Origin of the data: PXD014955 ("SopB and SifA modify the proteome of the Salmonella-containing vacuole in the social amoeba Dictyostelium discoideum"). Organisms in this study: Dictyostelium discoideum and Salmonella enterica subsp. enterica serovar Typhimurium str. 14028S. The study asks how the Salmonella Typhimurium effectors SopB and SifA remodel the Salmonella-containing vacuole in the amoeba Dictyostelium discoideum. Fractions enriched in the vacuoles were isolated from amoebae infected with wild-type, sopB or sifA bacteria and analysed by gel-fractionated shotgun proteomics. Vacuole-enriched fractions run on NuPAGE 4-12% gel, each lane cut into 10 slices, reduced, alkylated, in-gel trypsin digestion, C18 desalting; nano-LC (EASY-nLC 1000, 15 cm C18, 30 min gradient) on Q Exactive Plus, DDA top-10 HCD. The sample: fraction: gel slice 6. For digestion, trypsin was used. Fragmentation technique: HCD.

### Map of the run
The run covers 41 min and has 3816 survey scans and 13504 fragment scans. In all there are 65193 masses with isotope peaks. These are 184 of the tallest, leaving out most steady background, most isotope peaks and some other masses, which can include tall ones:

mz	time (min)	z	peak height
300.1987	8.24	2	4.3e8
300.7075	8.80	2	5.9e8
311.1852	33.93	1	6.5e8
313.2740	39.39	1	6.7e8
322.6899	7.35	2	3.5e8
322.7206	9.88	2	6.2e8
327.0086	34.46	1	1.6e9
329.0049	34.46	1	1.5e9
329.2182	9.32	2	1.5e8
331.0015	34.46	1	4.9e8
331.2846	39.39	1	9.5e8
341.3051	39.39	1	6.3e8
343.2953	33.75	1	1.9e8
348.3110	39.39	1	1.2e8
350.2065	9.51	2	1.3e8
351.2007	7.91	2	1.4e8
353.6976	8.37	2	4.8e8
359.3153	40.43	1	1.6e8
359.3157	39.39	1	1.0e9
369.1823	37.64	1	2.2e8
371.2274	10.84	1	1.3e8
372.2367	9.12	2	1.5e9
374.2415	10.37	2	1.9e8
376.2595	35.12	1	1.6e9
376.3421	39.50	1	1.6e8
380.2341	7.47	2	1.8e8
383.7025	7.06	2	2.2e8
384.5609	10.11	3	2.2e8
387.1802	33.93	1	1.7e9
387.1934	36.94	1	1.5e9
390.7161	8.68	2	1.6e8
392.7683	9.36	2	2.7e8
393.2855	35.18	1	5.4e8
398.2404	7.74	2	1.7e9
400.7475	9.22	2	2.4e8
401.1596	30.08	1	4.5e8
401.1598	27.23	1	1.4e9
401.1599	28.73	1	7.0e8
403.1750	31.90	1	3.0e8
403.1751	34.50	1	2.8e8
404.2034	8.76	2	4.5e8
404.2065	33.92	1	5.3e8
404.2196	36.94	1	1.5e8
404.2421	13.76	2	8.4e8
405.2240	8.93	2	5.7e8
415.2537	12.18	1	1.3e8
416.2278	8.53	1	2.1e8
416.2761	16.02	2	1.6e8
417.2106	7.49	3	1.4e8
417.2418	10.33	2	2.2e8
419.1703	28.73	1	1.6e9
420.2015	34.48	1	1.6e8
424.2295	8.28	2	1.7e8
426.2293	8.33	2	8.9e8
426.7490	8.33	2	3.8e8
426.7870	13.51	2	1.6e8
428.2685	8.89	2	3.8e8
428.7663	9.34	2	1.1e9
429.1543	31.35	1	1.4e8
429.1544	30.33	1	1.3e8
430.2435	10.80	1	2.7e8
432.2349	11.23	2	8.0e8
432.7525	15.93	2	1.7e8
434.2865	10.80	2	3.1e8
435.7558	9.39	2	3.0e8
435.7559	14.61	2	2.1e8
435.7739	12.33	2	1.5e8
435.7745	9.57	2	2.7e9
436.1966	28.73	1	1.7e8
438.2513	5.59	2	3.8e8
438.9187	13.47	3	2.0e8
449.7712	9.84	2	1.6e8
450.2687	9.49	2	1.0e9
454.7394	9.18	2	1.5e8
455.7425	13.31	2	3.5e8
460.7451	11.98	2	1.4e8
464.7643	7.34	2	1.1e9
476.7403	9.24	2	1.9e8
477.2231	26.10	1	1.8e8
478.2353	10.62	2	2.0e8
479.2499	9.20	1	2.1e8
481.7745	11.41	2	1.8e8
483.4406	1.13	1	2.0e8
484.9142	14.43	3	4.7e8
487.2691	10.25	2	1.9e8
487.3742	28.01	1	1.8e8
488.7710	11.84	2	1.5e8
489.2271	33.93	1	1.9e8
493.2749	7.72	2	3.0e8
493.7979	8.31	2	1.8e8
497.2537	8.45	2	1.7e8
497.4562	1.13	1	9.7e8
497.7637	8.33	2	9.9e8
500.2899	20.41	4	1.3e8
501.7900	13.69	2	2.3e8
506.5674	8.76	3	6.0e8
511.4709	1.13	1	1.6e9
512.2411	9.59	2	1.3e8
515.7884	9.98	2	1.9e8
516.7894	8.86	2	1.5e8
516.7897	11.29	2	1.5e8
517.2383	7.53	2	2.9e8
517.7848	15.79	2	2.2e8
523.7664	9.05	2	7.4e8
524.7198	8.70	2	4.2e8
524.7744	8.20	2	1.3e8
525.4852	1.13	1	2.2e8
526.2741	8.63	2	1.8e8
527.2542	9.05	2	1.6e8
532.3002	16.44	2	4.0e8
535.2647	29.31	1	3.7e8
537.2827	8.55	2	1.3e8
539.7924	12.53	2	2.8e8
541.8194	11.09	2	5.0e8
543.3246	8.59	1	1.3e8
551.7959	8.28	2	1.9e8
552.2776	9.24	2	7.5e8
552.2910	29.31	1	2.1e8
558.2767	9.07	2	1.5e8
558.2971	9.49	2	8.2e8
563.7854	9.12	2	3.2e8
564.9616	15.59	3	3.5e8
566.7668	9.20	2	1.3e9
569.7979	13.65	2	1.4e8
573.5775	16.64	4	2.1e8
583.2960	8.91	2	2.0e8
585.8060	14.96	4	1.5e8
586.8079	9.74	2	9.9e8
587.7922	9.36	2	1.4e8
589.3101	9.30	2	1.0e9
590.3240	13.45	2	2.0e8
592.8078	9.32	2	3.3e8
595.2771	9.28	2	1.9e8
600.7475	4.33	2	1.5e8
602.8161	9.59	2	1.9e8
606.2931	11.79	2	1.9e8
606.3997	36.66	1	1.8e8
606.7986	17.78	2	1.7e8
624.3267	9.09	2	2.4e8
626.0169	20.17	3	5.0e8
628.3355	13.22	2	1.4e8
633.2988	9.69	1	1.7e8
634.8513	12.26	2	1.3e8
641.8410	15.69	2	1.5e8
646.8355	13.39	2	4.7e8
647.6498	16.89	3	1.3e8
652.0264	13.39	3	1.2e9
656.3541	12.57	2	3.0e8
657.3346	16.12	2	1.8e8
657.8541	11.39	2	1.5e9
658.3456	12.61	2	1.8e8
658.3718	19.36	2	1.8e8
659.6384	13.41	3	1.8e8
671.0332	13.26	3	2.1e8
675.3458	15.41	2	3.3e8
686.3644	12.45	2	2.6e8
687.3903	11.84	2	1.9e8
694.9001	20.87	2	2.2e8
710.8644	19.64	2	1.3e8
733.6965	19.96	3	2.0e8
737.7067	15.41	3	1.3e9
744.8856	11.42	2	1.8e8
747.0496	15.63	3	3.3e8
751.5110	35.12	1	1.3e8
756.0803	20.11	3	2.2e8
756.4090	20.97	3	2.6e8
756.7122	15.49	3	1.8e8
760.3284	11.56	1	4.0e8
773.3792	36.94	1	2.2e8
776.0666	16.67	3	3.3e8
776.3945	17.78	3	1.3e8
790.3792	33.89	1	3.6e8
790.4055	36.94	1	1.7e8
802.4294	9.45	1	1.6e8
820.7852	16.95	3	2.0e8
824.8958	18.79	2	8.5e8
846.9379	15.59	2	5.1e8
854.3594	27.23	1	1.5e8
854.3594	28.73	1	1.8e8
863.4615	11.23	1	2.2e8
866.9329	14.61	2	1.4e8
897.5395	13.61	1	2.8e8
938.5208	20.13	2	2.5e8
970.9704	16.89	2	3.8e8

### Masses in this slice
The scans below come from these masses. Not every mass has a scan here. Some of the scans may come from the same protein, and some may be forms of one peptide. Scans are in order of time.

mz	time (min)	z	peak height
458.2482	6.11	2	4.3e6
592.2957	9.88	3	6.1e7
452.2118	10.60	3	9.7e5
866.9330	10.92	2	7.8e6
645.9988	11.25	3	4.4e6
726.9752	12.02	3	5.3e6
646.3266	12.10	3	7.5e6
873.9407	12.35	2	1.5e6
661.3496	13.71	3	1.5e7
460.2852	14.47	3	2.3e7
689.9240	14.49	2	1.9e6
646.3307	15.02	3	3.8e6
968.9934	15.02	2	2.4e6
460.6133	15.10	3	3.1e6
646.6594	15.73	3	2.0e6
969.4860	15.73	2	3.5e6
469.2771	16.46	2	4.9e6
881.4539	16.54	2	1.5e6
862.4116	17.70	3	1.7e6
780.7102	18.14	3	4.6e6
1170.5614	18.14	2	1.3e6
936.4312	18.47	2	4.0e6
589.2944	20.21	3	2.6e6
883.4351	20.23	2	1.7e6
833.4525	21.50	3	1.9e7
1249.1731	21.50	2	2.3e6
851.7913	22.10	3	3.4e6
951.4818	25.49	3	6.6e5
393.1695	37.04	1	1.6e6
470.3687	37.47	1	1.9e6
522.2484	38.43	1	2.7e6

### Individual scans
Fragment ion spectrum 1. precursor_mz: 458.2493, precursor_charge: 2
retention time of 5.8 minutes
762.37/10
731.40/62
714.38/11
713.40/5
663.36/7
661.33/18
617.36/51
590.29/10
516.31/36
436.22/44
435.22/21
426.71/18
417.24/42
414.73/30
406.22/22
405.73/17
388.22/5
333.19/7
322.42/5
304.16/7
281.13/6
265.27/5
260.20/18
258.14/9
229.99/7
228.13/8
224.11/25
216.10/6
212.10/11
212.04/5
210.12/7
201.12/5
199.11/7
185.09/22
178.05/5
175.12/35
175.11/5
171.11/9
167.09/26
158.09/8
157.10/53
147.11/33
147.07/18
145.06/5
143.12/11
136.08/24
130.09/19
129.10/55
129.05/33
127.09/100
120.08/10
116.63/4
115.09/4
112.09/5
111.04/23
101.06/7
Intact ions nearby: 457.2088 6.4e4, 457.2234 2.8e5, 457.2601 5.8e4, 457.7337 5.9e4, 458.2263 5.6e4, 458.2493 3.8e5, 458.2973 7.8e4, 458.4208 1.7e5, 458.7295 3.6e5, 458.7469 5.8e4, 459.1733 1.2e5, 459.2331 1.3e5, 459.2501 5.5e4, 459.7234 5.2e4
Marked peaks:
175.12  y(1) +R
304.16  y(2) +E
417.24  y(3) +L
516.31  y(4) +V
617.36  y(5) +T
731.40  y(6) +N
414.73  y(7)++ +P
185.09  b(2) +SP
158.09  y(1)-NH3
713.40  y(6)-H2O
714.38  y(6)-NH3
405.73  y(7)-H2O++
406.22  y(7)-NH3++
281.13  b(3)-H2O
157.10  a(2)
112.09  imm. R-NH3
Peptide candidates:
1. SPNTVLER	confident

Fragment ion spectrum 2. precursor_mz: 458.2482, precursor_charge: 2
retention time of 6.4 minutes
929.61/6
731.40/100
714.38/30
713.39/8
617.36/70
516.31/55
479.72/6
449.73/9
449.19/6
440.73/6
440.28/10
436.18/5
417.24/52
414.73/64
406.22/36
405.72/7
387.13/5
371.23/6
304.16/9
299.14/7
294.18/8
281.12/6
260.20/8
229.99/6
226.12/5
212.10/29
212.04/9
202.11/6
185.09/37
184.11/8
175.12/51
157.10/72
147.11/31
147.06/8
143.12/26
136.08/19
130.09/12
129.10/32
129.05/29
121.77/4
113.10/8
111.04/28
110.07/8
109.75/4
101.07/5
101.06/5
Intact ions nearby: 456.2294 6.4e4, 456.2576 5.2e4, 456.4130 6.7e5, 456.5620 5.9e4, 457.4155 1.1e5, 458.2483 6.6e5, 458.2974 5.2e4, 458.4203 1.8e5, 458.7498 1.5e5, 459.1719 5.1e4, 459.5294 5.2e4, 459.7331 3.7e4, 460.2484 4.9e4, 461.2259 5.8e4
The same precursor as scan 1. Shared peaks include scan 1's b(2), y(1), y(2), y(3), y(4), y(5), y(6) and y(7)++.
Marked peaks:
175.12  y(1) +R
304.16  y(2) +E
417.24  y(3) +L
516.31  y(4) +V
617.36  y(5) +T
731.40  y(6) +N
414.73  y(7)++ +P
185.09  b(2) +SP
299.14  b(3) +N
713.39  y(6)-H2O
714.38  y(6)-NH3
405.72  y(7)-H2O++
406.22  y(7)-NH3++
281.12  b(3)-H2O
157.10  a(2)
449.73  precursor-NH3++
184.11  internal PN-CO
212.10  internal PN
Peptide candidates:
1. SPNTVLER	confident

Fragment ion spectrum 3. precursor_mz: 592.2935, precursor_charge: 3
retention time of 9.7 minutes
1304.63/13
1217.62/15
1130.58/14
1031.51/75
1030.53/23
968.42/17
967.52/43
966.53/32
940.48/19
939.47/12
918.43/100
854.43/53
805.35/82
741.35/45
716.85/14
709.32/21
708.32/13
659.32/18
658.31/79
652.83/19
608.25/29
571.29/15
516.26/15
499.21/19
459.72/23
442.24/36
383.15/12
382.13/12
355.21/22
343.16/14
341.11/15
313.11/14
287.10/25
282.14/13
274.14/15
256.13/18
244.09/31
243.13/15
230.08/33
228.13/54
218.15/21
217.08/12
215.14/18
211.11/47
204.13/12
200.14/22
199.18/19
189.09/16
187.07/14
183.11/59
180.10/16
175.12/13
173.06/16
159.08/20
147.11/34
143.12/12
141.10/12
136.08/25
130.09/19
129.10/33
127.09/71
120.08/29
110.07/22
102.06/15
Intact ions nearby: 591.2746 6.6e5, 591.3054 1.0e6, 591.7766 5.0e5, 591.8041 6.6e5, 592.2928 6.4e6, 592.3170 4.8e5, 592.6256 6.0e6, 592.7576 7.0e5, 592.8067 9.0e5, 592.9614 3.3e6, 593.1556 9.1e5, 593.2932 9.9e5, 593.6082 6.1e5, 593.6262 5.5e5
Marked peaks:
147.11  y(1) +K
218.15  y(2) +A
355.21  y(3) +H
442.24  y(4) +S
571.29  y(5) +E
658.31  y(6) +S
805.35  y(7) +M(+15.99)
918.43  y(8) +L
459.72  y(8)++
1031.51  y(9) +I
516.26  y(9)++
1130.58  y(10) +V
1217.62  y(11) +S
652.83  y(12)++ +S
716.85  y(14)++ +GA
228.13  b(2) +LN
343.16  b(3) +D
129.10  y(1)-H2O
130.09  y(1)-NH3
741.35  y(7)-CH4SO
854.43  y(8)-CH4SO
967.52  y(9)-CH4SO
211.11  b(2)-NH3
383.15  b(4)-NH3
200.14  a(2)
159.08  internal AS
173.06  internal DG
189.09  internal SE-CO
217.08  internal SE
230.08  internal ND
244.09  internal DGA
256.13  internal SSV-H2O
274.14  internal SSV
287.10  internal NDG
102.06  imm. E
110.07  imm. H
Peptide candidates:
1. LNDGASSVILM(+15.99)SESHAK	confident

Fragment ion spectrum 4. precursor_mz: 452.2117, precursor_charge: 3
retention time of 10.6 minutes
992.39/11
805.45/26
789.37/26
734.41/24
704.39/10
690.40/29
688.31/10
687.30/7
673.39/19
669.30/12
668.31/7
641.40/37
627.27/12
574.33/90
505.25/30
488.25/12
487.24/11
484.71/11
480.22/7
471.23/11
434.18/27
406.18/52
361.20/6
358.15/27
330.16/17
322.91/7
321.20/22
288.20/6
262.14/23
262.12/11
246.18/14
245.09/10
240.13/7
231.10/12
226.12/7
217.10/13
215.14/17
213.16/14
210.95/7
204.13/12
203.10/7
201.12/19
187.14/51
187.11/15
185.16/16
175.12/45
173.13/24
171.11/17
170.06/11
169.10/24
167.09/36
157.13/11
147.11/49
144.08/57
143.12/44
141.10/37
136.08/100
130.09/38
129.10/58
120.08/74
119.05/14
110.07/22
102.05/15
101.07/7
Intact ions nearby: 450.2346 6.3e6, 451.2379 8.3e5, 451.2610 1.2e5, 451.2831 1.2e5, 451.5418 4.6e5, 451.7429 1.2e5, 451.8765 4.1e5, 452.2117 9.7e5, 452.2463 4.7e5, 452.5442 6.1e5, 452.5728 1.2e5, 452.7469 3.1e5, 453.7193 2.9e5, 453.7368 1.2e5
Marked peaks:
175.12  y(1) +R
406.18  y(3) +AC(+57.02)
505.25  y(4) +V
668.31  y(5) +Y
358.15  b(2) +H(+57.02)Y
471.23  b(3) +I
687.30  b(5) +SE
487.24  y(4)-H2O
434.18  y(7)-NH3++
669.30  b(5)-H2O
167.09  a(1)
330.16  a(2)
102.05  imm. E
110.07  imm. H
136.08  imm. Y
Peptide candidates:
1. H(+57.02)YISEYVAC(+57.02)R	tentative
2. (+57.02)-HYISEYVAC(+57.02)R	doubtful
The site of the modification is ambiguous.

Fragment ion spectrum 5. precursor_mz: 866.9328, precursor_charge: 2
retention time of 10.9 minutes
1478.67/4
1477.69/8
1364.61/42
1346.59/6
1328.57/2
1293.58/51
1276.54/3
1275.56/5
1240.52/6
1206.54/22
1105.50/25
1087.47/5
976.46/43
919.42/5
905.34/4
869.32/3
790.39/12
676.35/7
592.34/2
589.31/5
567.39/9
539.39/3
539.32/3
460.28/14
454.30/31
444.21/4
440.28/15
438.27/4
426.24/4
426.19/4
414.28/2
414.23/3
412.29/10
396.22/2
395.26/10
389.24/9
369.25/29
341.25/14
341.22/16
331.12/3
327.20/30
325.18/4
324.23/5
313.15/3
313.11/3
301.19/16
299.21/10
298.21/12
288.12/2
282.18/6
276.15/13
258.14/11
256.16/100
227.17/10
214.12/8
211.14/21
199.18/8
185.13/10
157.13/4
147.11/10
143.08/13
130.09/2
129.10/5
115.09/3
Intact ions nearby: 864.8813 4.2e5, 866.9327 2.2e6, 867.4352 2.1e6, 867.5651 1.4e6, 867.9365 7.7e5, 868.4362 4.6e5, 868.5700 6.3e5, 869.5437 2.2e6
Marked peaks:
147.11  y(1) +K
276.15  y(2) +E
389.24  y(3) +I
460.28  y(4) +A
589.31  y(5) +E
676.35  y(6) +S
790.39  y(7) +N
976.46  y(9) +GE
1105.50  y(10) +E
1206.54  y(11) +T
1293.58  y(12) +S
1364.61  y(13) +A
1477.69  y(14) +L
143.08  b(2) +AA
256.16  b(3) +L
369.25  b(4) +L
440.28  b(5) +A
129.10  y(1)-H2O
130.09  y(1)-NH3
258.14  y(2)-H2O
1275.56  y(12)-H2O
1346.59  y(13)-H2O
115.09  a(2)
341.25  a(4)
412.29  a(5)
157.13  internal AL-CO
185.13  internal AL
199.18  internal LL-CO
227.17  internal LL
288.12  internal TEG
298.21  internal ALL
313.11  internal ENS-H2O
331.12  internal ENS
Peptide candidates:
1. AALLASTEGENSEAIEK	confident

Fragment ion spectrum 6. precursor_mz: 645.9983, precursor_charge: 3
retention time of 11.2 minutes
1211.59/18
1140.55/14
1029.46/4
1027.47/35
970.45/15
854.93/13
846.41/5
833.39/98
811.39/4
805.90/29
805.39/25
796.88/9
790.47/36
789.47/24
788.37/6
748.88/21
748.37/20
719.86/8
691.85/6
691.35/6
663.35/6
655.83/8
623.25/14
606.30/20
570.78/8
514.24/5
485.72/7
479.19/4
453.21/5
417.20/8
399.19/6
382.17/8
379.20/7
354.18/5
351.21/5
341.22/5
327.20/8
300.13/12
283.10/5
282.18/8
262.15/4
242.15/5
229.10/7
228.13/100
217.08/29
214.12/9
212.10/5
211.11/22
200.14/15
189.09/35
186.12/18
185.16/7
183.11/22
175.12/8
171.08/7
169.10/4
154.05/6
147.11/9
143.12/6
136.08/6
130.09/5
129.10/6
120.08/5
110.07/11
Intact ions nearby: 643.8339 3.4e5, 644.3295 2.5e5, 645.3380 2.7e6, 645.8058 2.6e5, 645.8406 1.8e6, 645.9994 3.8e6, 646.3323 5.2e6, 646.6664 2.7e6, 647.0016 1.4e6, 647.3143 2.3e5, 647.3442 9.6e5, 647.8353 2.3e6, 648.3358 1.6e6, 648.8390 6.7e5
Marked peaks:
175.12  y(1) +R
623.25  y(6)
833.39  y(8) +PI
417.20  y(8)++
970.45  y(9) +H
485.72  y(9)++
1027.47  y(10) +G
514.24  y(10)++
1140.55  y(11) +L
570.78  y(11)++
1211.59  y(12) +A
606.30  y(12)++
655.83  y(13)++ +V
691.35  y(14)++ +A
719.86  y(15)++ +G
748.37  y(16)++ +G
805.39  y(17)++ +N
854.93  y(18)++ +V
228.13  b(2) +LN
327.20  b(3) +V
796.88  y(17)-NH3++
846.41  y(18)-NH3++
211.11  b(2)-NH3
200.14  a(2)
186.12  internal NV-CO
214.12  internal NV
242.15  internal AVA
300.13  internal NGGA
341.22  internal VALG
110.07  imm. H
691.85  y(14)++ 13C
748.88  y(16)++ 13C
805.90  y(17)++ 13C
Peptide candidates:
1. LNVNGGAVALGHPIGSSGC(+57.02)R	confident

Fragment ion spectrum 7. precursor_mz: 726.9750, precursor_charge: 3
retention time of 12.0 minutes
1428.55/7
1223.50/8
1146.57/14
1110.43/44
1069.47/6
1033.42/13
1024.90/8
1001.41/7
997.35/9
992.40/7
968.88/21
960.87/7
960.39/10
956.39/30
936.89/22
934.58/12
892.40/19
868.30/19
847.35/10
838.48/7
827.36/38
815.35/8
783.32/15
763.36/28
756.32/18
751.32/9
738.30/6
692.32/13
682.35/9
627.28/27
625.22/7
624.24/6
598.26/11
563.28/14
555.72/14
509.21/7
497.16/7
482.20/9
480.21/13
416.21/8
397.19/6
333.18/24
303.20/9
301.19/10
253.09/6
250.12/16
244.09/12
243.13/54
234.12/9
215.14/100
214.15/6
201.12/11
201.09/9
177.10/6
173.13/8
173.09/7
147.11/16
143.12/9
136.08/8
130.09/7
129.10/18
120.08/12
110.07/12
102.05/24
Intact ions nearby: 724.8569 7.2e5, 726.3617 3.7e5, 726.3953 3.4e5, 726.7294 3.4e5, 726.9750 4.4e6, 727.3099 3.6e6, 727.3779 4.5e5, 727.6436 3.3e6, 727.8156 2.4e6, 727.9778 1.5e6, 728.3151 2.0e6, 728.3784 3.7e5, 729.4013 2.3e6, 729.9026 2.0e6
Marked peaks:
147.11  y(1) +K
333.18  y(3) +GE
480.21  y(4) +M(+15.99)
627.28  y(5) +F
756.32  y(6) +E
827.36  y(7) +A
956.39  y(8) +E
1069.47  y(9) +I
783.32  y(13)++
847.35  y(15)++ +GA
968.88  y(17)++ +NE
1033.42  y(18)++ +E
243.13  b(2) +LE
751.32  b(7)
1110.43  b(10) +DED
555.72  b(10)++
1223.50  b(11) +I
129.10  y(1)-H2O
130.09  y(1)-NH3
416.21  y(4)-CH4SO
563.28  y(5)-CH4SO
692.32  y(6)-CH4SO
738.30  y(6)-H2O
763.36  y(7)-CH4SO
892.40  y(8)-CH4SO
815.35  y(15)-CH4SO++
936.89  y(17)-CH4SO++
960.39  y(17)-NH3++
1001.41  y(18)-CH4SO++
1024.90  y(18)-NH3++
215.14  a(2)
173.09  internal EA-CO
201.09  internal EA
244.09  internal EN
253.09  internal HD
497.16  internal HDED
102.05  imm. E
110.07  imm. H
120.08  imm. F
Peptide candidates:
1. LENEGAHDEDIEAEFM(+15.99)GEK	confident

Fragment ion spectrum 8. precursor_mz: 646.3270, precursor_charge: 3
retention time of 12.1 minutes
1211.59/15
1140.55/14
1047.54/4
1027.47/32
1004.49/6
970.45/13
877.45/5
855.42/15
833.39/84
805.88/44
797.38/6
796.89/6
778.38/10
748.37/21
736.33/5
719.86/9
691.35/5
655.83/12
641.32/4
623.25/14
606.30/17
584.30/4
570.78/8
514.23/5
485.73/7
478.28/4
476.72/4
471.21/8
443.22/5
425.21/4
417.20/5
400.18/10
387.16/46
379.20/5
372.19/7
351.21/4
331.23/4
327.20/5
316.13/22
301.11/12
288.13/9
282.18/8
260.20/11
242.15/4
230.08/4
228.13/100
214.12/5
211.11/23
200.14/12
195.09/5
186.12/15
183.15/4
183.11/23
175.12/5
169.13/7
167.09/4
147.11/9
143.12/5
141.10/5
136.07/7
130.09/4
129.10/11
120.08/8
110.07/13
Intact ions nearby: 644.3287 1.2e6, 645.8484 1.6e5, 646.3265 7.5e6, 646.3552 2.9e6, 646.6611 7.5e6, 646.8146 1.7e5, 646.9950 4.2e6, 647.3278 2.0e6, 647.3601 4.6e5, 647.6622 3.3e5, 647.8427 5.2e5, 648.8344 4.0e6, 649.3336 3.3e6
Relative to scan 6, the neutral mass is about 0.99 Da heavier. The peaks in common include scan 6's y(11), y(11)++, y(12), y(12)++, y(13)++, y(14)++, y(15)++ and y(16)++. Shifted by that mass, divided by the ion's charge: scan 6's y(17)++ to 805.88, y(18)++ to 855.42.
Marked peaks:
175.12  y(1) +R
623.25  y(6)
736.33  y(7) +I
833.39  y(8) +P
417.20  y(8)++
970.45  y(9) +H
485.73  y(9)++
1027.47  y(10) +G
514.23  y(10)++
1140.55  y(11) +L
570.78  y(11)++
1211.59  y(12) +A
606.30  y(12)++
655.83  y(13)++ +V
691.35  y(14)++ +A
719.86  y(15)++ +G
748.37  y(16)++ +G
805.88  y(17)++ +N(+0.98)
855.42  y(18)++ +V
228.13  b(2) +LN
327.20  b(3) +V
476.72  y(9)-H2O++
796.89  y(17)-H2O++
797.38  y(17)-NH3++
211.11  b(2)-NH3
200.14  a(2)
167.09  internal GH-CO
186.12  internal NV-CO
195.09  internal GH
214.12  internal NV
230.08  internal N(+0.98)GG
242.15  internal AVA
301.11  internal N(+0.98)GGA
379.20  internal ALGH
110.07  imm. H
Peptide candidates:
1. LNVN(+0.98)GGAVALGHPIGSSGC(+57.02)R	confident

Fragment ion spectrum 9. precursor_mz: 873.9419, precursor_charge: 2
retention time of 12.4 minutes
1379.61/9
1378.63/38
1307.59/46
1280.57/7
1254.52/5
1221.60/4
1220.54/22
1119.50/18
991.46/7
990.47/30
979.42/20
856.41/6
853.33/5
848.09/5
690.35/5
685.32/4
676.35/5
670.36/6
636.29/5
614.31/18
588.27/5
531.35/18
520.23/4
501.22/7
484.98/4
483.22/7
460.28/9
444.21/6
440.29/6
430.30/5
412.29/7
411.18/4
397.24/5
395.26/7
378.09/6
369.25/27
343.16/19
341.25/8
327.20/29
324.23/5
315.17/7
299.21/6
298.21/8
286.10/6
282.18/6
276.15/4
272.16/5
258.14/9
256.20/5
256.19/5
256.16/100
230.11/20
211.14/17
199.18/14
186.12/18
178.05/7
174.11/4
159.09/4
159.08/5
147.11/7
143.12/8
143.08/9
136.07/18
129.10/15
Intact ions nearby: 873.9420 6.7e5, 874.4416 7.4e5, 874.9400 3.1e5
Relative to scan 5, the neutral mass is about 14.02 Da heavier. The peaks in common include scan 5's b(2), b(3), b(4), b(5), y(1), y(2), y(4) and y(6). Moved by the same mass: that scan's y(9) to 990.47, y(10) to 1119.50, y(12) to 1307.59, y(13) to 1378.63.
Marked peaks:
147.11  y(1) +K
276.15  y(2) +E
460.28  y(4) +AI
676.35  y(6) +SE
990.47  y(9) +GE(+14.02)N
1119.50  y(10) +E
1307.59  y(12) +ST
1378.63  y(13) +A
143.08  b(2) +AA
256.16  b(3) +L
369.25  b(4) +L
440.29  b(5) +A
129.10  y(1)-H2O
258.14  y(2)-H2O
341.25  a(4)
412.29  a(5)
159.08  internal AS
272.16  internal LAS
298.21  internal ALL
Peptide candidates:
1. AALLASTEGE(+14.02)NSEAIEK	leaning

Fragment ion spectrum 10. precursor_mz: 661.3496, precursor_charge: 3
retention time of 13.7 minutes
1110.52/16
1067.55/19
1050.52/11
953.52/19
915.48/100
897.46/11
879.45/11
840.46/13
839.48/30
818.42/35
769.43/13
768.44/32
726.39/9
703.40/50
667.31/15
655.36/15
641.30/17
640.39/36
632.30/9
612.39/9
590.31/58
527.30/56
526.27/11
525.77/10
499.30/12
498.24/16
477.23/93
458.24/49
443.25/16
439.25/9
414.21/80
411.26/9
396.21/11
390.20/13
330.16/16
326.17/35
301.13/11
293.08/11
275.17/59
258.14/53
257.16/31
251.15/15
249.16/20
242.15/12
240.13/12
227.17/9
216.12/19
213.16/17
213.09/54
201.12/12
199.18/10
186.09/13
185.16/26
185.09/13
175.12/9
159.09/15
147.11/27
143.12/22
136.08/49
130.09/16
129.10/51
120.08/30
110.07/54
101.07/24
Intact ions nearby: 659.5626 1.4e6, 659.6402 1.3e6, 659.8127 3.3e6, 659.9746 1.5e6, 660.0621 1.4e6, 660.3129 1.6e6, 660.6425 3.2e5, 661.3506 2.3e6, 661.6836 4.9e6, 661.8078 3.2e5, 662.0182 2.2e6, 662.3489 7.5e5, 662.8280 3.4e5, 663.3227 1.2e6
Marked peaks:
147.11  y(1) +K
275.17  y(2) +Q
390.20  y(3) +D
477.23  y(4) +S
590.31  y(5) +I
703.40  y(6) +L
818.42  y(7) +D
915.48  y(8) +P
458.24  y(8)++
414.21  b(3) +IYH
527.30  b(4) +L
640.39  b(5) +L
768.44  b(6) +Q
839.48  b(7) +A
953.52  b(8) +N
1067.55  b(9) +N
129.10  y(1)-H2O
130.09  y(1)-NH3
257.16  y(2)-H2O
258.14  y(2)-NH3
897.46  y(8)-H2O
396.21  b(3)-H2O
525.77  b(9)-NH3++
249.16  a(2)
499.30  a(4)
612.39  a(5)
185.09  internal PD-CO
186.09  internal AN
199.18  internal LL-CO
201.12  internal IS
213.09  internal PD
227.17  internal LL
242.15  internal LQ
251.15  internal HL
301.13  internal YH
326.17  internal PDL
439.25  internal PDLI
101.07  imm. Q
110.07  imm. H
136.08  imm. Y
526.27  b(9)-NH3++ 13C
Peptide candidates:
1. IYHLLQANNPDLISDQK	confident

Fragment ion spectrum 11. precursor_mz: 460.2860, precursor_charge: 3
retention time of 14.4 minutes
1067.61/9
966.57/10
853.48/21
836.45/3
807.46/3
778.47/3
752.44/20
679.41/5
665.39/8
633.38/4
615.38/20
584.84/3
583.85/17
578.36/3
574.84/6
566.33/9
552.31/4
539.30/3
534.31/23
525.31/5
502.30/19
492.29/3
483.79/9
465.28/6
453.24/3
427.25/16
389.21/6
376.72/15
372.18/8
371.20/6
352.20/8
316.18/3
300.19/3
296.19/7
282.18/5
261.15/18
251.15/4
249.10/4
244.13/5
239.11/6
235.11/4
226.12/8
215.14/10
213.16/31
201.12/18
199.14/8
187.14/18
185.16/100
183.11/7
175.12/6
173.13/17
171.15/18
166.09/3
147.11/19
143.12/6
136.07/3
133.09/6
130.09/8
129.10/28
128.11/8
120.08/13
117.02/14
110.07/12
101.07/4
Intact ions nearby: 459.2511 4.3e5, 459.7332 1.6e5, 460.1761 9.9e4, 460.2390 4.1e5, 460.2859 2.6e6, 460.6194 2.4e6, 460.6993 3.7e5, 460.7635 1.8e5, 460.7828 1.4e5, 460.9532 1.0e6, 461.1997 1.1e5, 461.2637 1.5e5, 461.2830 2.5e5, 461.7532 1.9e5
Marked peaks:
147.11  y(1) +K
261.15  y(2) +N
389.21  y(3) +Q
502.30  y(4) +L
615.38  y(5) +L
752.44  y(6) +H
376.72  y(6)++
853.48  y(7) +T
427.25  y(7)++
966.57  y(8) +L
483.79  y(8)++
1067.61  y(9) +T
534.31  y(9)++
583.85  y(10)++ +V
633.38  y(11)++ +V
213.16  b(2) +IV
129.10  y(1)-H2O
130.09  y(1)-NH3
244.13  y(2)-NH3
371.20  y(3)-H2O
372.18  y(3)-NH3
836.45  y(7)-NH3
525.31  y(9)-H2O++
574.84  y(10)-H2O++
185.16  a(2)
171.15  internal VV-CO
173.13  internal VT-CO
183.11  internal VT-H2O
187.14  internal TL-CO
199.14  internal VV
201.12  internal VT
215.14  internal TL
239.11  internal TH
251.15  internal HL
282.18  internal VVT-H2O
300.19  internal VVT
316.18  internal TLT
352.20  internal LTH
453.24  internal TLTH
465.28  internal LTHL
492.29  internal HLLQ
101.07  imm. Q
110.07  imm. H
Peptide candidates:
1. IVVTLTHLLQNK	confident

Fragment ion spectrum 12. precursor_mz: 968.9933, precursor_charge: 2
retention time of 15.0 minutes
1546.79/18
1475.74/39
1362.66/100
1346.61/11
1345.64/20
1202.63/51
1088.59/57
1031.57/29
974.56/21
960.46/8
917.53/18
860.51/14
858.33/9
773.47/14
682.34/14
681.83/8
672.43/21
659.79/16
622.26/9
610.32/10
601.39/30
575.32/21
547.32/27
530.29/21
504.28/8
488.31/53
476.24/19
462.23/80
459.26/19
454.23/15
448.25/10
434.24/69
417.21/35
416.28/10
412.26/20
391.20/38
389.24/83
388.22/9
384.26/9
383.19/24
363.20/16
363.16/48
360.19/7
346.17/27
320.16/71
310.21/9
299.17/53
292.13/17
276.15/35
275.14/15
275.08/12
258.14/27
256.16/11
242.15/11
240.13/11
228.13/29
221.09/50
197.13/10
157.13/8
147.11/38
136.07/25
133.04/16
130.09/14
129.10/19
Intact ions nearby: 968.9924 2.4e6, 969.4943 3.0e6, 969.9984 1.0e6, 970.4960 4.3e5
Marked peaks:
147.11  y(1) +K
276.15  y(2) +E
389.24  y(3) +L
488.31  y(4) +V
601.39  y(5) +L
672.43  y(6) +A
773.47  y(7) +T
860.51  y(8) +S
917.53  y(9) +G
1031.57  y(11) +GG
1088.59  y(12) +G
1202.63  y(13) +N
1362.66  y(14) +C(+57.02)
681.83  y(14)++
1475.74  y(15) +I
1546.79  y(16) +A
221.09  b(2) +YG
320.16  b(3) +V
391.20  b(4) +A
462.23  b(5) +A
575.32  b(6) +I
129.10  y(1)-H2O
130.09  y(1)-NH3
258.14  y(2)-H2O
1345.64  y(14)-NH3
363.20  a(4)
434.24  a(5)
547.32  a(6)
228.13  internal GVA
242.15  internal VAA
256.16  internal AAI
275.08  internal C(+57.02)N
299.17  internal GVAA
133.04  imm. C(cam)
136.07  imm. Y
Peptide candidates:
1. YGVAAIC(+57.02)NGGGGSTALVLEK	confident

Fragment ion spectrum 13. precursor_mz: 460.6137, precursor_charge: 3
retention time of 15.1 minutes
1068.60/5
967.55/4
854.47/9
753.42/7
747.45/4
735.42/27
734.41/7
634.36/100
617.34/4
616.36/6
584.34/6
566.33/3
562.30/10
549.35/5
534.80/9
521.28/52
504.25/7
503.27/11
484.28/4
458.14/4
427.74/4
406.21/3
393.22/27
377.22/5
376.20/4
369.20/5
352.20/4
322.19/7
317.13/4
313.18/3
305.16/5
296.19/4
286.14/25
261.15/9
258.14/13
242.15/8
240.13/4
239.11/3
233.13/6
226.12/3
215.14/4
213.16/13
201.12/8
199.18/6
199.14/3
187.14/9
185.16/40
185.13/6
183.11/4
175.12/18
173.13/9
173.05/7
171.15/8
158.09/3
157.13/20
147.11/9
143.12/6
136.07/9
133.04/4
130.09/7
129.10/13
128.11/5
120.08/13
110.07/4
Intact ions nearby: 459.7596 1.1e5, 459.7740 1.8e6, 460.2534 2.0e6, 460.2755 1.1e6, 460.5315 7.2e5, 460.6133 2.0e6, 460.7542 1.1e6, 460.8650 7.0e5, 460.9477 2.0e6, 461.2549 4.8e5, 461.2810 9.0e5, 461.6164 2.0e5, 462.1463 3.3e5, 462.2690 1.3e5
Relative to scan 11, the neutral mass is about 0.98 Da heavier. Recurring here: scan 11's b(2), y(1) and y(2). Moved by the same mass, divided by the ion's charge: scan 11's y(4) to 503.27, y(5) to 616.36, y(6) to 753.42, y(6)++ to 377.22, y(7) to 854.47.
Marked peaks:
147.11  y(1) +K
261.15  y(2) +N
503.27  y(4) +LQ(+0.98)
616.36  y(5) +L
753.42  y(6) +H
377.22  y(6)++
854.47  y(7) +T
427.74  y(7)++
967.55  y(8) +L
484.28  y(8)++
1068.60  y(9) +T
534.80  y(9)++
584.34  y(10)++ +V
213.16  b(2) +IV
129.10  y(1)-H2O
130.09  y(1)-NH3
185.16  a(2)
352.20  internal LTH
110.07  imm. H
Peptide candidates:
1. IVVTLTHLLQ(+0.98)NK	fairly confident
2. IVVTLTHLLQN(+0.98)K	doubtful
The site of the modification is ambiguous.

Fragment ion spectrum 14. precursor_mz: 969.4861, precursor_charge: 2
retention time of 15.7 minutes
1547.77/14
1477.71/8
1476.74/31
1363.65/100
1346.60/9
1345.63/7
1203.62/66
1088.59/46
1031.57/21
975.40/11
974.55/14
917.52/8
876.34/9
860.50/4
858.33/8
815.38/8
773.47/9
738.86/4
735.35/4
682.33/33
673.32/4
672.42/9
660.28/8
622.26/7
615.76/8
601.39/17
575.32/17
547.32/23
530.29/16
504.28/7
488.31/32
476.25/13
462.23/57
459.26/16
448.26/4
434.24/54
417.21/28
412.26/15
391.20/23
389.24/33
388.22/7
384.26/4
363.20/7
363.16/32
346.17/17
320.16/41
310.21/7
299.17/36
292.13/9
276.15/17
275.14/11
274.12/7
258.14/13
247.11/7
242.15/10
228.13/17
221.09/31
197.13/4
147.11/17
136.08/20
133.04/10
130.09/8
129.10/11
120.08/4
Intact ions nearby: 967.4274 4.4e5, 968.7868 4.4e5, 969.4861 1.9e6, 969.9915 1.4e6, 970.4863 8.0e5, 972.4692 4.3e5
Compared with scan 12, this peptide measures about 0.99 Da heavier. Shared peaks include scan 12's y(4), y(5), y(6), y(7), y(8), y(9), y(11) and y(12). Moved by the same mass, divided by the ion's charge: that scan's y(13) to 1203.62, y(14) to 1363.65, y(14)++ to 682.33, y(15) to 1476.74, y(16) to 1547.77.
Marked peaks:
147.11  y(1) +K
276.15  y(2) +E
389.24  y(3) +L
488.31  y(4) +V
601.39  y(5) +L
672.42  y(6) +A
773.47  y(7) +T
860.50  y(8) +S
917.52  y(9) +G
974.55  y(10) +G
1031.57  y(11) +G
1088.59  y(12) +G
1203.62  y(13) +N(+0.98)
1363.65  y(14) +C(+57.02)
682.33  y(14)++
1476.74  y(15) +I
1547.77  y(16) +A
221.09  b(2) +YG
320.16  b(3) +V
391.20  b(4) +A
462.23  b(5) +A
575.32  b(6) +I
735.35  b(7) +C(+57.02)
129.10  y(1)-H2O
130.09  y(1)-NH3
258.14  y(2)-H2O
1345.63  y(14)-H2O
673.32  y(14)-H2O++
363.20  a(4)
434.24  a(5)
547.32  a(6)
228.13  internal GVA
242.15  internal VAA
274.12  internal IC(+57.02)
299.17  internal GVAA
133.04  imm. C(cam)
136.08  imm. Y
Peptide candidates:
1. YGVAAIC(+57.02)N(+0.98)GGGGSTALVLEK	confident

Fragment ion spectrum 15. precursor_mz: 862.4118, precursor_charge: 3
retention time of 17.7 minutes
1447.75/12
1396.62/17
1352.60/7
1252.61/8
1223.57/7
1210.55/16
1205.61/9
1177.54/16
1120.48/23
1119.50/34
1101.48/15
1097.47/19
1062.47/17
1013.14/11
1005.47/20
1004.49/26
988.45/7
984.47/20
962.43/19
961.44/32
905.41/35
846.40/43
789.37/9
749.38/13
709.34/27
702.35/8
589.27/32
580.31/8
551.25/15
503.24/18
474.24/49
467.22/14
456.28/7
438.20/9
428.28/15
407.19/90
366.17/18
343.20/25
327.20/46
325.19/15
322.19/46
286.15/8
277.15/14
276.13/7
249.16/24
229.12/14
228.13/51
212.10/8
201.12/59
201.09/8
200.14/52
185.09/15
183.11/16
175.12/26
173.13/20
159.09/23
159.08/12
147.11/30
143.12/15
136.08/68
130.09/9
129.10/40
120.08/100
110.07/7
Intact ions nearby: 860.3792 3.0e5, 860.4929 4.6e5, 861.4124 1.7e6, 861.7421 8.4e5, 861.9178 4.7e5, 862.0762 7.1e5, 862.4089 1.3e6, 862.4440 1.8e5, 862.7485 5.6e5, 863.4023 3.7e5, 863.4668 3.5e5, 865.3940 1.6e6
Marked peaks:
175.12  y(1) +R
474.24  y(4) +GNQ
589.27  y(5) +D
702.35  y(6) +I
789.37  y(7) +S
846.40  y(8) +G
961.44  y(9) +N(+0.98)
1062.47  y(10) +T
1119.50  y(11) +G
229.12  b(2) +VE
366.17  b(3) +H
905.41  b(7)
1004.49  b(8) +V
286.15  y(2)-NH3
1101.48  y(11)-H2O
551.25  y(11)-H2O++
201.12  a(2)
159.08  internal GT
201.09  internal AE
110.07  imm. H
120.08  imm. F
136.08  imm. Y
Peptide candidates:
1. VEHVYNYVFAELGTN(+0.98)GSIDGNQR with an M+2 precursor	fairly confident

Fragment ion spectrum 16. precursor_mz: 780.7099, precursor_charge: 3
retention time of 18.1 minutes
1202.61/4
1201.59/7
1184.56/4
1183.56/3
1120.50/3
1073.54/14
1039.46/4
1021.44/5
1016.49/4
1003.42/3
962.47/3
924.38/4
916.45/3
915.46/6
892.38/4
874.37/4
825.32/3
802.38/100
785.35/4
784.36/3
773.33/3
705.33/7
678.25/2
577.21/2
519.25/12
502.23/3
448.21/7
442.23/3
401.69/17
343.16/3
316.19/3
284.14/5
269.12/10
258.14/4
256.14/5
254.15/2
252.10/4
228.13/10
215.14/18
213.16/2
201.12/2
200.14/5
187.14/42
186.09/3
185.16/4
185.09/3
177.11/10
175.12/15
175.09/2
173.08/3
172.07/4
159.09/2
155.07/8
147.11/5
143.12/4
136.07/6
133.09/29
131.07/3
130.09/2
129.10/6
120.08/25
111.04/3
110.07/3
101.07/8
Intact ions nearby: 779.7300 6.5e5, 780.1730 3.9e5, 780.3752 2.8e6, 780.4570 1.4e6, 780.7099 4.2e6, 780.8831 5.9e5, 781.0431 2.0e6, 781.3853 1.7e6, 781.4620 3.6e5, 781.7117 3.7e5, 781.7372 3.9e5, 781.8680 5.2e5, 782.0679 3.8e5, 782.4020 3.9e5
Marked peaks:
175.12  y(1) +R
448.21  y(4) +GTD
519.25  y(5) +A
705.33  y(6) +W
802.38  y(7) +P
401.69  y(7)++
915.46  y(8) +I
1073.54  y(10) +GT
1201.59  y(11) +Q
215.14  b(2) +TI
316.19  b(3) +T
892.38  b(9)
1039.46  b(10) +F
502.23  y(5)-NH3
784.36  y(7)-H2O
785.35  y(7)-NH3
1184.56  y(11)-NH3
773.33  b(8)-H2O
874.37  b(9)-H2O
1021.44  b(10)-H2O
1120.50  b(11)-H2O
187.14  a(2)
186.09  internal QG
200.14  internal VQ-CO
228.13  internal VQ
256.14  internal PW-CO
284.14  internal PW
101.07  imm. Q
120.08  imm. F
159.09  imm. W
Peptide candidates:
1. TITTSDGDTFVQGTIPWAGTDR with an M+1 precursor	confident

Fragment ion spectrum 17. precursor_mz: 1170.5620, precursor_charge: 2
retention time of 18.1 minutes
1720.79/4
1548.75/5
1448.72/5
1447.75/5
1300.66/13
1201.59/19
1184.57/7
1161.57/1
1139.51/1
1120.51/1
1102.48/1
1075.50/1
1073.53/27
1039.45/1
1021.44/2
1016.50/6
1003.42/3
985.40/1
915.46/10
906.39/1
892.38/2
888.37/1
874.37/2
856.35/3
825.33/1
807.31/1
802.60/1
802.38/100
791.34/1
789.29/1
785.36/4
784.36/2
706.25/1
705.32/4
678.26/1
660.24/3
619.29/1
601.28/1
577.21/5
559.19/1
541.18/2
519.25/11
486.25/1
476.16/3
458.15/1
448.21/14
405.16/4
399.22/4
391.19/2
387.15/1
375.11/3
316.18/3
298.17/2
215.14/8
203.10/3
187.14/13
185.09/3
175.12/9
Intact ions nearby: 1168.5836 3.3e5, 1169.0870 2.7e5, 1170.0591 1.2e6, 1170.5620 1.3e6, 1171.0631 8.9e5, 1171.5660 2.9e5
Marked peaks:
175.12  y(1) +R
391.19  y(3) +TD
448.21  y(4) +G
519.25  y(5) +A
705.32  y(6) +W
802.38  y(7) +P
915.46  y(8) +I
1016.50  y(9) +T
1073.53  y(10) +G
1201.59  y(11) +Q
1300.66  y(12) +V
215.14  b(2) +TI
316.18  b(3) +T
619.29  b(6) +TSD
791.34  b(8) +GD
892.38  b(9) +T
1039.45  b(10) +F
784.36  y(7)-H2O
785.36  y(7)-NH3
1184.57  y(11)-NH3
298.17  b(3)-H2O
399.22  b(4)-H2O
486.25  b(5)-H2O
601.28  b(6)-H2O
874.37  b(9)-H2O
1021.44  b(10)-H2O
1120.51  b(11)-H2O
187.14  a(2)
185.09  internal TT-H2O
203.10  internal TT
375.11  internal SDGD
405.16  internal TTSD
Peptide candidates:
1. TITTSDGDTFVQGTIPWAGTDR with an M+1 precursor	confident

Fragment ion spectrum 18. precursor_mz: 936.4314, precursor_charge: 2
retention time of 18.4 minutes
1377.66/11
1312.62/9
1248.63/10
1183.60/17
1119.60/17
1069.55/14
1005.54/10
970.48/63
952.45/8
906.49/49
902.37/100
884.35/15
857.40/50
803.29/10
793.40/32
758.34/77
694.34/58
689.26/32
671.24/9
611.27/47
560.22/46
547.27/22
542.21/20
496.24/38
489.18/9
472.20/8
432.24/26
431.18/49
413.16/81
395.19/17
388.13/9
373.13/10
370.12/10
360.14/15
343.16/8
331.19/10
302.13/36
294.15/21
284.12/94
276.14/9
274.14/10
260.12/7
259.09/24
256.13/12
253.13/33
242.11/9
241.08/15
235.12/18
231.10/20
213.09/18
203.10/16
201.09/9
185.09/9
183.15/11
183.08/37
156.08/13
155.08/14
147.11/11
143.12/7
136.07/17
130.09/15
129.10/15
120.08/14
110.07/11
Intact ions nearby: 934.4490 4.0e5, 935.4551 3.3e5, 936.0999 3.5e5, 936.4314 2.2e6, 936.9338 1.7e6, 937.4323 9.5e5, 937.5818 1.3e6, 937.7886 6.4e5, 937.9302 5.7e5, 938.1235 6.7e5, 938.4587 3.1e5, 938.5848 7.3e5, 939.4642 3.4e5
Marked peaks:
147.11  y(1) +K
294.15  y(2) +M(+15.99)
395.19  y(3) +T
496.24  y(4) +T
611.27  y(5) +D
758.34  y(6) +F
857.40  y(7) +V
970.48  y(8) +L
1069.55  y(9) +V
1183.60  y(10) +N
201.09  b(2) +(+42.01)-SA
302.13  b(3) +T
431.18  b(4) +E
560.22  b(5) +E
689.26  b(6) +E
803.29  b(7) +N
902.37  b(8) +V
129.10  y(1)-H2O
130.09  y(1)-NH3
276.14  y(2)-H2O
331.19  y(3)-CH4SO
432.24  y(4)-CH4SO
547.27  y(5)-CH4SO
694.34  y(6)-CH4SO
793.40  y(7)-CH4SO
906.49  y(8)-CH4SO
1119.60  y(10)-CH4SO
183.08  b(2)-H2O
284.12  b(3)-H2O
413.16  b(4)-H2O
542.21  b(5)-H2O
671.24  b(6)-H2O
884.35  b(8)-H2O
274.14  a(3)
185.09  internal TT-H2O
203.10  internal TT
213.09  internal TE-H2O
231.10  internal TE
241.08  internal EE-H2O
259.09  internal EE
343.16  internal ENV
360.14  internal TEE
370.12  internal EEE-H2O
373.13  internal EEN
388.13  internal EEE
472.20  internal EENV
489.18  internal TEEE
120.08  imm. F
Peptide candidates:
1. (+42.01)-SATEEENVLVFDTTM(+15.99)K	confident

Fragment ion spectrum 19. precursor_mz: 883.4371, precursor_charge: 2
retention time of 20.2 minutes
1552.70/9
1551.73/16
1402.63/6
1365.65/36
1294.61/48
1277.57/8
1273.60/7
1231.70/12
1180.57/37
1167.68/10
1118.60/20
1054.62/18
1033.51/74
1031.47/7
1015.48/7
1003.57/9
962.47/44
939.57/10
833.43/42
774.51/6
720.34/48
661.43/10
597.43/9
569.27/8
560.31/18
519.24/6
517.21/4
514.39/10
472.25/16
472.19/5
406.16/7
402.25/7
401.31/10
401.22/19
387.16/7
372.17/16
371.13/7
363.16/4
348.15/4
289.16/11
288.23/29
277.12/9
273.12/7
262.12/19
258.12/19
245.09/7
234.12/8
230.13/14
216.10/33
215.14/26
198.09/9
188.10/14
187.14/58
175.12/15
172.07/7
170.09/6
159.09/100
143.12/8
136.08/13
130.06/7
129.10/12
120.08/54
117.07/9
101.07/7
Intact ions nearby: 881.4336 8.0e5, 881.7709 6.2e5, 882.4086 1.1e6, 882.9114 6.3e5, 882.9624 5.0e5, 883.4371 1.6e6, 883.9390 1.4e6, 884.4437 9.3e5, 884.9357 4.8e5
Marked peaks:
175.12  y(1) +R
289.16  y(2) +N
402.25  y(3) +L
560.31  y(5) +GT
720.34  y(6) +C(+57.02)
833.43  y(7) +I
962.47  y(8) +E
1033.51  y(9) +A
1180.57  y(10) +F
1294.61  y(11) +N
1365.65  y(12) +A
1551.73  y(13) +W
215.14  b(2) +TI
401.22  b(3) +W
472.25  b(4) +A
569.27  b(5)-NH3
187.14  a(2)
230.13  internal WA-CO
234.12  internal NF-CO
258.12  internal WA
262.12  internal NF
348.15  internal FAE
372.17  internal WAN
120.08  imm. F
159.09  imm. W
Peptide candidates:
1. TIWANFAEIC(+57.02)GTLNR	confident

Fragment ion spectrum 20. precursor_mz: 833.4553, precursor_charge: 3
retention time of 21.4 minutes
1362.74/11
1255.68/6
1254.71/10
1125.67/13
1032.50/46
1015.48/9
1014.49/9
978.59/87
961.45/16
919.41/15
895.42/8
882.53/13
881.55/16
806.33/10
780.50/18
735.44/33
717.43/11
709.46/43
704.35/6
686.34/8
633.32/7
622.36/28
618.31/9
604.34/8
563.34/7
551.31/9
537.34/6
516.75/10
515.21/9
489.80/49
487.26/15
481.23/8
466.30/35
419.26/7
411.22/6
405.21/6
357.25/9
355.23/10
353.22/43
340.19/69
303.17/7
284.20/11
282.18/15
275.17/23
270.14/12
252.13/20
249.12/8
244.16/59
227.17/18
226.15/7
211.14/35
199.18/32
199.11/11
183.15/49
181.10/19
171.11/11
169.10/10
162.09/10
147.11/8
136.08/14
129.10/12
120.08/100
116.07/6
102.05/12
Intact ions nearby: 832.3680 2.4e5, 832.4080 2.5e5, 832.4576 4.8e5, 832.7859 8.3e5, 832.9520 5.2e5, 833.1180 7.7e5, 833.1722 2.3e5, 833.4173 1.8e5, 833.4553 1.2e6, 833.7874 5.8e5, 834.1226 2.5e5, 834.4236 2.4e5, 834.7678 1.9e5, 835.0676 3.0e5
Marked peaks:
147.11  y(1) +K
244.16  y(2) +P
357.25  y(3) +I
709.46  y(7)
355.23  y(7)++
780.50  y(8) +A
881.55  y(9) +T
978.59  y(10) +P
489.80  y(10)++
1125.67  y(11) +F
563.34  y(11)++
1254.71  y(12) +E
227.17  b(2) +II
284.20  b(3) +G
633.32  b(6) +YAD
704.35  b(7) +A
961.45  b(9) +EQ
1032.50  b(10) +A
129.10  y(1)-H2O
226.15  y(2)-H2O
686.34  b(7)-H2O
1014.49  b(10)-H2O
1015.48  b(10)-NH3
199.18  a(2)
169.10  internal AP
171.11  internal IG
181.10  internal PT-H2O
183.15  internal PI-CO
199.11  internal PT
211.14  internal PI
252.13  internal PTA-H2O
270.14  internal PTA
282.18  internal API
340.19  internal PIE
353.22  internal APAL
405.21  internal IGYA
411.22  internal APIE
466.30  internal PALAI
487.26  internal PIEF
551.31  internal PTAPAL
102.05  imm. E
120.08  imm. F
136.08  imm. Y
Peptide candidates:
1. IIGYADAEQAPIEFPTAPALAIPK with an M+2 precursor	confident

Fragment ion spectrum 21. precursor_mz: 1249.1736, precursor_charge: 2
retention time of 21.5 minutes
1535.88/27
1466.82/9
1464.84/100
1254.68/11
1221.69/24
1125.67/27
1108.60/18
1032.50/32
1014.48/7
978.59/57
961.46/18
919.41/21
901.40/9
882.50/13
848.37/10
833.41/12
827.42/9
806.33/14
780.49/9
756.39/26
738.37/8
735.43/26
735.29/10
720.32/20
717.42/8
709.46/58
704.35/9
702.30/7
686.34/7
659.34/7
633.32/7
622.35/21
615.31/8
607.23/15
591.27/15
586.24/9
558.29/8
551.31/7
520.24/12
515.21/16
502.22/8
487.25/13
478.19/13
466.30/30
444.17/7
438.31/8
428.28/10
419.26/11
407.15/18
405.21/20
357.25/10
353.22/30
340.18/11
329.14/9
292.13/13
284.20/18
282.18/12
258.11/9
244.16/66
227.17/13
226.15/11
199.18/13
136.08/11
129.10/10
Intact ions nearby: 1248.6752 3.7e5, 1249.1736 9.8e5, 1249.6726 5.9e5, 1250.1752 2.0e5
Marked peaks:
244.16  y(2) +PK
357.25  y(3) +I
428.28  y(4) +A
709.46  y(7) +PAL
780.49  y(8) +A
978.59  y(10) +PT
1125.67  y(11) +F
1464.84  y(14) +PIE
1535.88  y(15) +A
227.17  b(2) +II
284.20  b(3) +G
633.32  b(6) +YAD
704.35  b(7) +A
833.41  b(8) +E
961.46  b(9) +Q
1032.50  b(10) +A
129.10  y(1)-H2O
226.15  y(2)-H2O
615.31  b(6)-H2O
686.34  b(7)-H2O
1014.48  b(10)-H2O
199.18  a(2)
258.11  internal EQ
282.18  internal API
292.13  internal GYA
329.14  internal AEQ
340.18  internal PIE
353.22  internal APAL
405.21  internal IGYA
407.15  internal GYAD
444.17  internal DAEQ
466.30  internal PALAI
487.25  internal PIEF
551.31  internal PTAPAL
136.08  imm. Y
Peptide candidates:
1. IIGYADAEQAPIEFPTAPALAIPK with an M+1 precursor	confident

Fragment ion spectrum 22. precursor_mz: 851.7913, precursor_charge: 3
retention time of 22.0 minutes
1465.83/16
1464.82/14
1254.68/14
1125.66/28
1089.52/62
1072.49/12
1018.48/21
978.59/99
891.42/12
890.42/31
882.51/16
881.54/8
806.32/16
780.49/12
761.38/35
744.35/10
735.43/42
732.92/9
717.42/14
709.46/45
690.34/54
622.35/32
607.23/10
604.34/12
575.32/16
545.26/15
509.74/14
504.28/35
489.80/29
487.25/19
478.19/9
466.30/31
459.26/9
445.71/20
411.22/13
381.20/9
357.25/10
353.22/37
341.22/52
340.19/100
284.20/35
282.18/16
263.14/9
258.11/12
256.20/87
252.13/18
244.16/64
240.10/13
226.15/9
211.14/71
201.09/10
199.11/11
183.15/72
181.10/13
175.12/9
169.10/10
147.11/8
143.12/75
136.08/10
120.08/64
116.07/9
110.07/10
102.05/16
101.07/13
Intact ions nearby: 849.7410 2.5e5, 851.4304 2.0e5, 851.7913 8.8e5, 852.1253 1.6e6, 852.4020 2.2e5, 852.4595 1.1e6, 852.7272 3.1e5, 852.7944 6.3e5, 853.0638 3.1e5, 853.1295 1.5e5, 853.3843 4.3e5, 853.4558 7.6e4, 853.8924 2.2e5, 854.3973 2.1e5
Marked peaks:
147.11  y(1) +K
244.16  y(2) +P
357.25  y(3) +I
709.46  y(7)
780.49  y(8) +A
881.54  y(9) +T
978.59  y(10) +P
489.80  y(10)++
1125.66  y(11) +F
732.92  y(14)++ +PIE
284.20  b(2) +(+57.02)-II
341.22  b(3) +G
504.28  b(4) +Y
575.32  b(5) +A
690.34  b(6) +D
761.38  b(7) +A
890.42  b(8) +E
1018.48  b(9) +Q
1089.52  b(10) +A
226.15  y(2)-H2O
1072.49  b(10)-NH3
143.12  a(1)
256.20  a(2)
169.10  internal AP
181.10  internal PT-H2O
183.15  internal PI-CO
199.11  internal PT
201.09  internal AE
211.14  internal PI
240.10  internal EQ-H2O
258.11  internal EQ
282.18  internal API
340.19  internal PIE
353.22  internal APAL
411.22  internal APIE
466.30  internal PALAI
487.25  internal PIEF
101.07  imm. Q
102.05  imm. E
120.08  imm. F
136.08  imm. Y
Peptide candidates:
1. (+57.02)-IIGYADAEQAPIEFPTAPALAIPK	leaning

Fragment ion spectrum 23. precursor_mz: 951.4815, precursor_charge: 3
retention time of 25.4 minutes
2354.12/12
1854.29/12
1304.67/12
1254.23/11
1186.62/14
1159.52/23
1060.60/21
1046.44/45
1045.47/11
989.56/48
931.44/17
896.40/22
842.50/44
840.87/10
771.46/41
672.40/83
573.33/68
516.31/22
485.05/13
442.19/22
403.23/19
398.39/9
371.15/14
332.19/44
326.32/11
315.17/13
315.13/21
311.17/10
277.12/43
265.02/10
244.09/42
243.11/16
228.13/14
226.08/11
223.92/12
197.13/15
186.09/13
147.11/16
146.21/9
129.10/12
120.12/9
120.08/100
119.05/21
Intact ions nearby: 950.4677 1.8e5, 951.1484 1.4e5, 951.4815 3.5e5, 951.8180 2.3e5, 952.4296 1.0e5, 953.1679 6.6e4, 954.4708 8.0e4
Marked peaks:
147.11  y(1) +K
332.19  y(3) +NA
403.23  y(4) +A
516.31  y(5) +L
573.33  y(6) +G
672.40  y(7) +V
771.46  y(8) +V
842.50  y(9) +A
989.56  y(10) +F
1060.60  y(11) +A
186.09  b(2) +NA
243.11  b(3) +G
931.44  b(9)
1046.44  b(10) +D
1159.52  b(11) +L
129.10  y(1)-H2O
315.17  y(3)-NH3
226.08  b(3)-NH3
228.13  internal IN
244.09  internal NE
277.12  internal FE
315.13  internal NEA
120.08  imm. F
Peptide candidates:
1. NAGINM(+15.99)SQVDLFEINEAFAVVGLANAK with an M+1 precursor	fairly confident
2. NAGINM(+15.99)SQVDLFEIN(+0.98)EAFAVVGLANAK	doubtful
Either deamidation, or the instrument picked a heavier isotope.

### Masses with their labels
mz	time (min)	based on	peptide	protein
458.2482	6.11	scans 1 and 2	SPNTVLER	eif2s2
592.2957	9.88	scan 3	LNDGASSVILM(+15.99)SESHAK	DDB_G0271544
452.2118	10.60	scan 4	H(+57.02)YISEYVAC(+57.02)R (only a guess)	eif2s2, if the peptide is right
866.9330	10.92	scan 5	AALLASTEGENSEAIEK	eif2s2
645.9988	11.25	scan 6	LNVNGGAVALGHPIGSSGC(+57.02)R	DDB_G0271544
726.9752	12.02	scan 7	LENEGAHDEDIEAEFM(+15.99)GEK	eif2s2
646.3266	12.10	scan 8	LNVN(+0.98)GGAVALGHPIGSSGC(+57.02)R	DDB_G0271544
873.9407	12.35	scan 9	AALLASTEGE(+14.02)NSEAIEK (uncertain)	eif2s2, if the peptide is right
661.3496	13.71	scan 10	IYHLLQANNPDLISDQK	eif2s2
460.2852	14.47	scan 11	IVVTLTHLLQNK	DDB_G0271544
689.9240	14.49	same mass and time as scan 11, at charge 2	IVVTLTHLLQNK	DDB_G0271544
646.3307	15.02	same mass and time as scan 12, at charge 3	YGVAAIC(+57.02)NGGGGSTALVLEK	DDB_G0271544
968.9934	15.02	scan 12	YGVAAIC(+57.02)NGGGGSTALVLEK	DDB_G0271544
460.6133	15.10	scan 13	IVVTLTHLLQ(+0.98)NK (site uncertain)	DDB_G0271544
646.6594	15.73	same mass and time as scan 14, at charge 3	YGVAAIC(+57.02)N(+0.98)GGGGSTALVLEK	DDB_G0271544
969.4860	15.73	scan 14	YGVAAIC(+57.02)N(+0.98)GGGGSTALVLEK	DDB_G0271544
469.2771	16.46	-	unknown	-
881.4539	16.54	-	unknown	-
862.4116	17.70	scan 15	VEHVYNYVFAELGTN(+0.98)GSIDGNQR with an M+2 precursor	eif2s2
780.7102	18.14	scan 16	TITTSDGDTFVQGTIPWAGTDR with an M+1 precursor	eif2s2
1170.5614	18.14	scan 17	TITTSDGDTFVQGTIPWAGTDR with an M+1 precursor	eif2s2
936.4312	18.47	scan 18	(+42.01)-SATEEENVLVFDTTM(+15.99)K	eif2s2
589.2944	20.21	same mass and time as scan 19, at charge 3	TIWANFAEIC(+57.02)GTLNR	eif2s2
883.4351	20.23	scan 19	TIWANFAEIC(+57.02)GTLNR	eif2s2
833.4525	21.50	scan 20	IIGYADAEQAPIEFPTAPALAIPK with an M+2 precursor	DDB_G0271544
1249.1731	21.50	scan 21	IIGYADAEQAPIEFPTAPALAIPK with an M+1 precursor	DDB_G0271544
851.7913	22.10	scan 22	(+57.02)-IIGYADAEQAPIEFPTAPALAIPK (uncertain)	DDB_G0271544, if the peptide is right
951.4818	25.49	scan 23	NAGINM(+15.99)SQVDLFEINEAFAVVGLANAK with an M+1 precursor	DDB_G0271544
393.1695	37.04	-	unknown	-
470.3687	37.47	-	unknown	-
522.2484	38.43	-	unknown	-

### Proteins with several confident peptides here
- Scans 1, 2, 5, 7, 10, 15, 16, 17, 18 and 19: 8 peptides of Eukaryotic translation initiation factor 2 subunit 2 (eif2s2, Q54T27). These scans cover residues 2-17, 66-101, 140-161, 172-188, 204-218, 220-242 and 273-280 of its 317 residues. Scans 4 and 9 may belong here too.
- Scans 3, 6, 8, 11, 12, 13, 14, 20, 21 and 23: 6 peptides of Probable acetyl-CoA acetyltransferase (DDB_G0271544, Q86AD9). These scans cover residues 271-287, 297-320, 324-350, 359-390 and 394-413 of its 414 residues. Scan 22 may belong here too.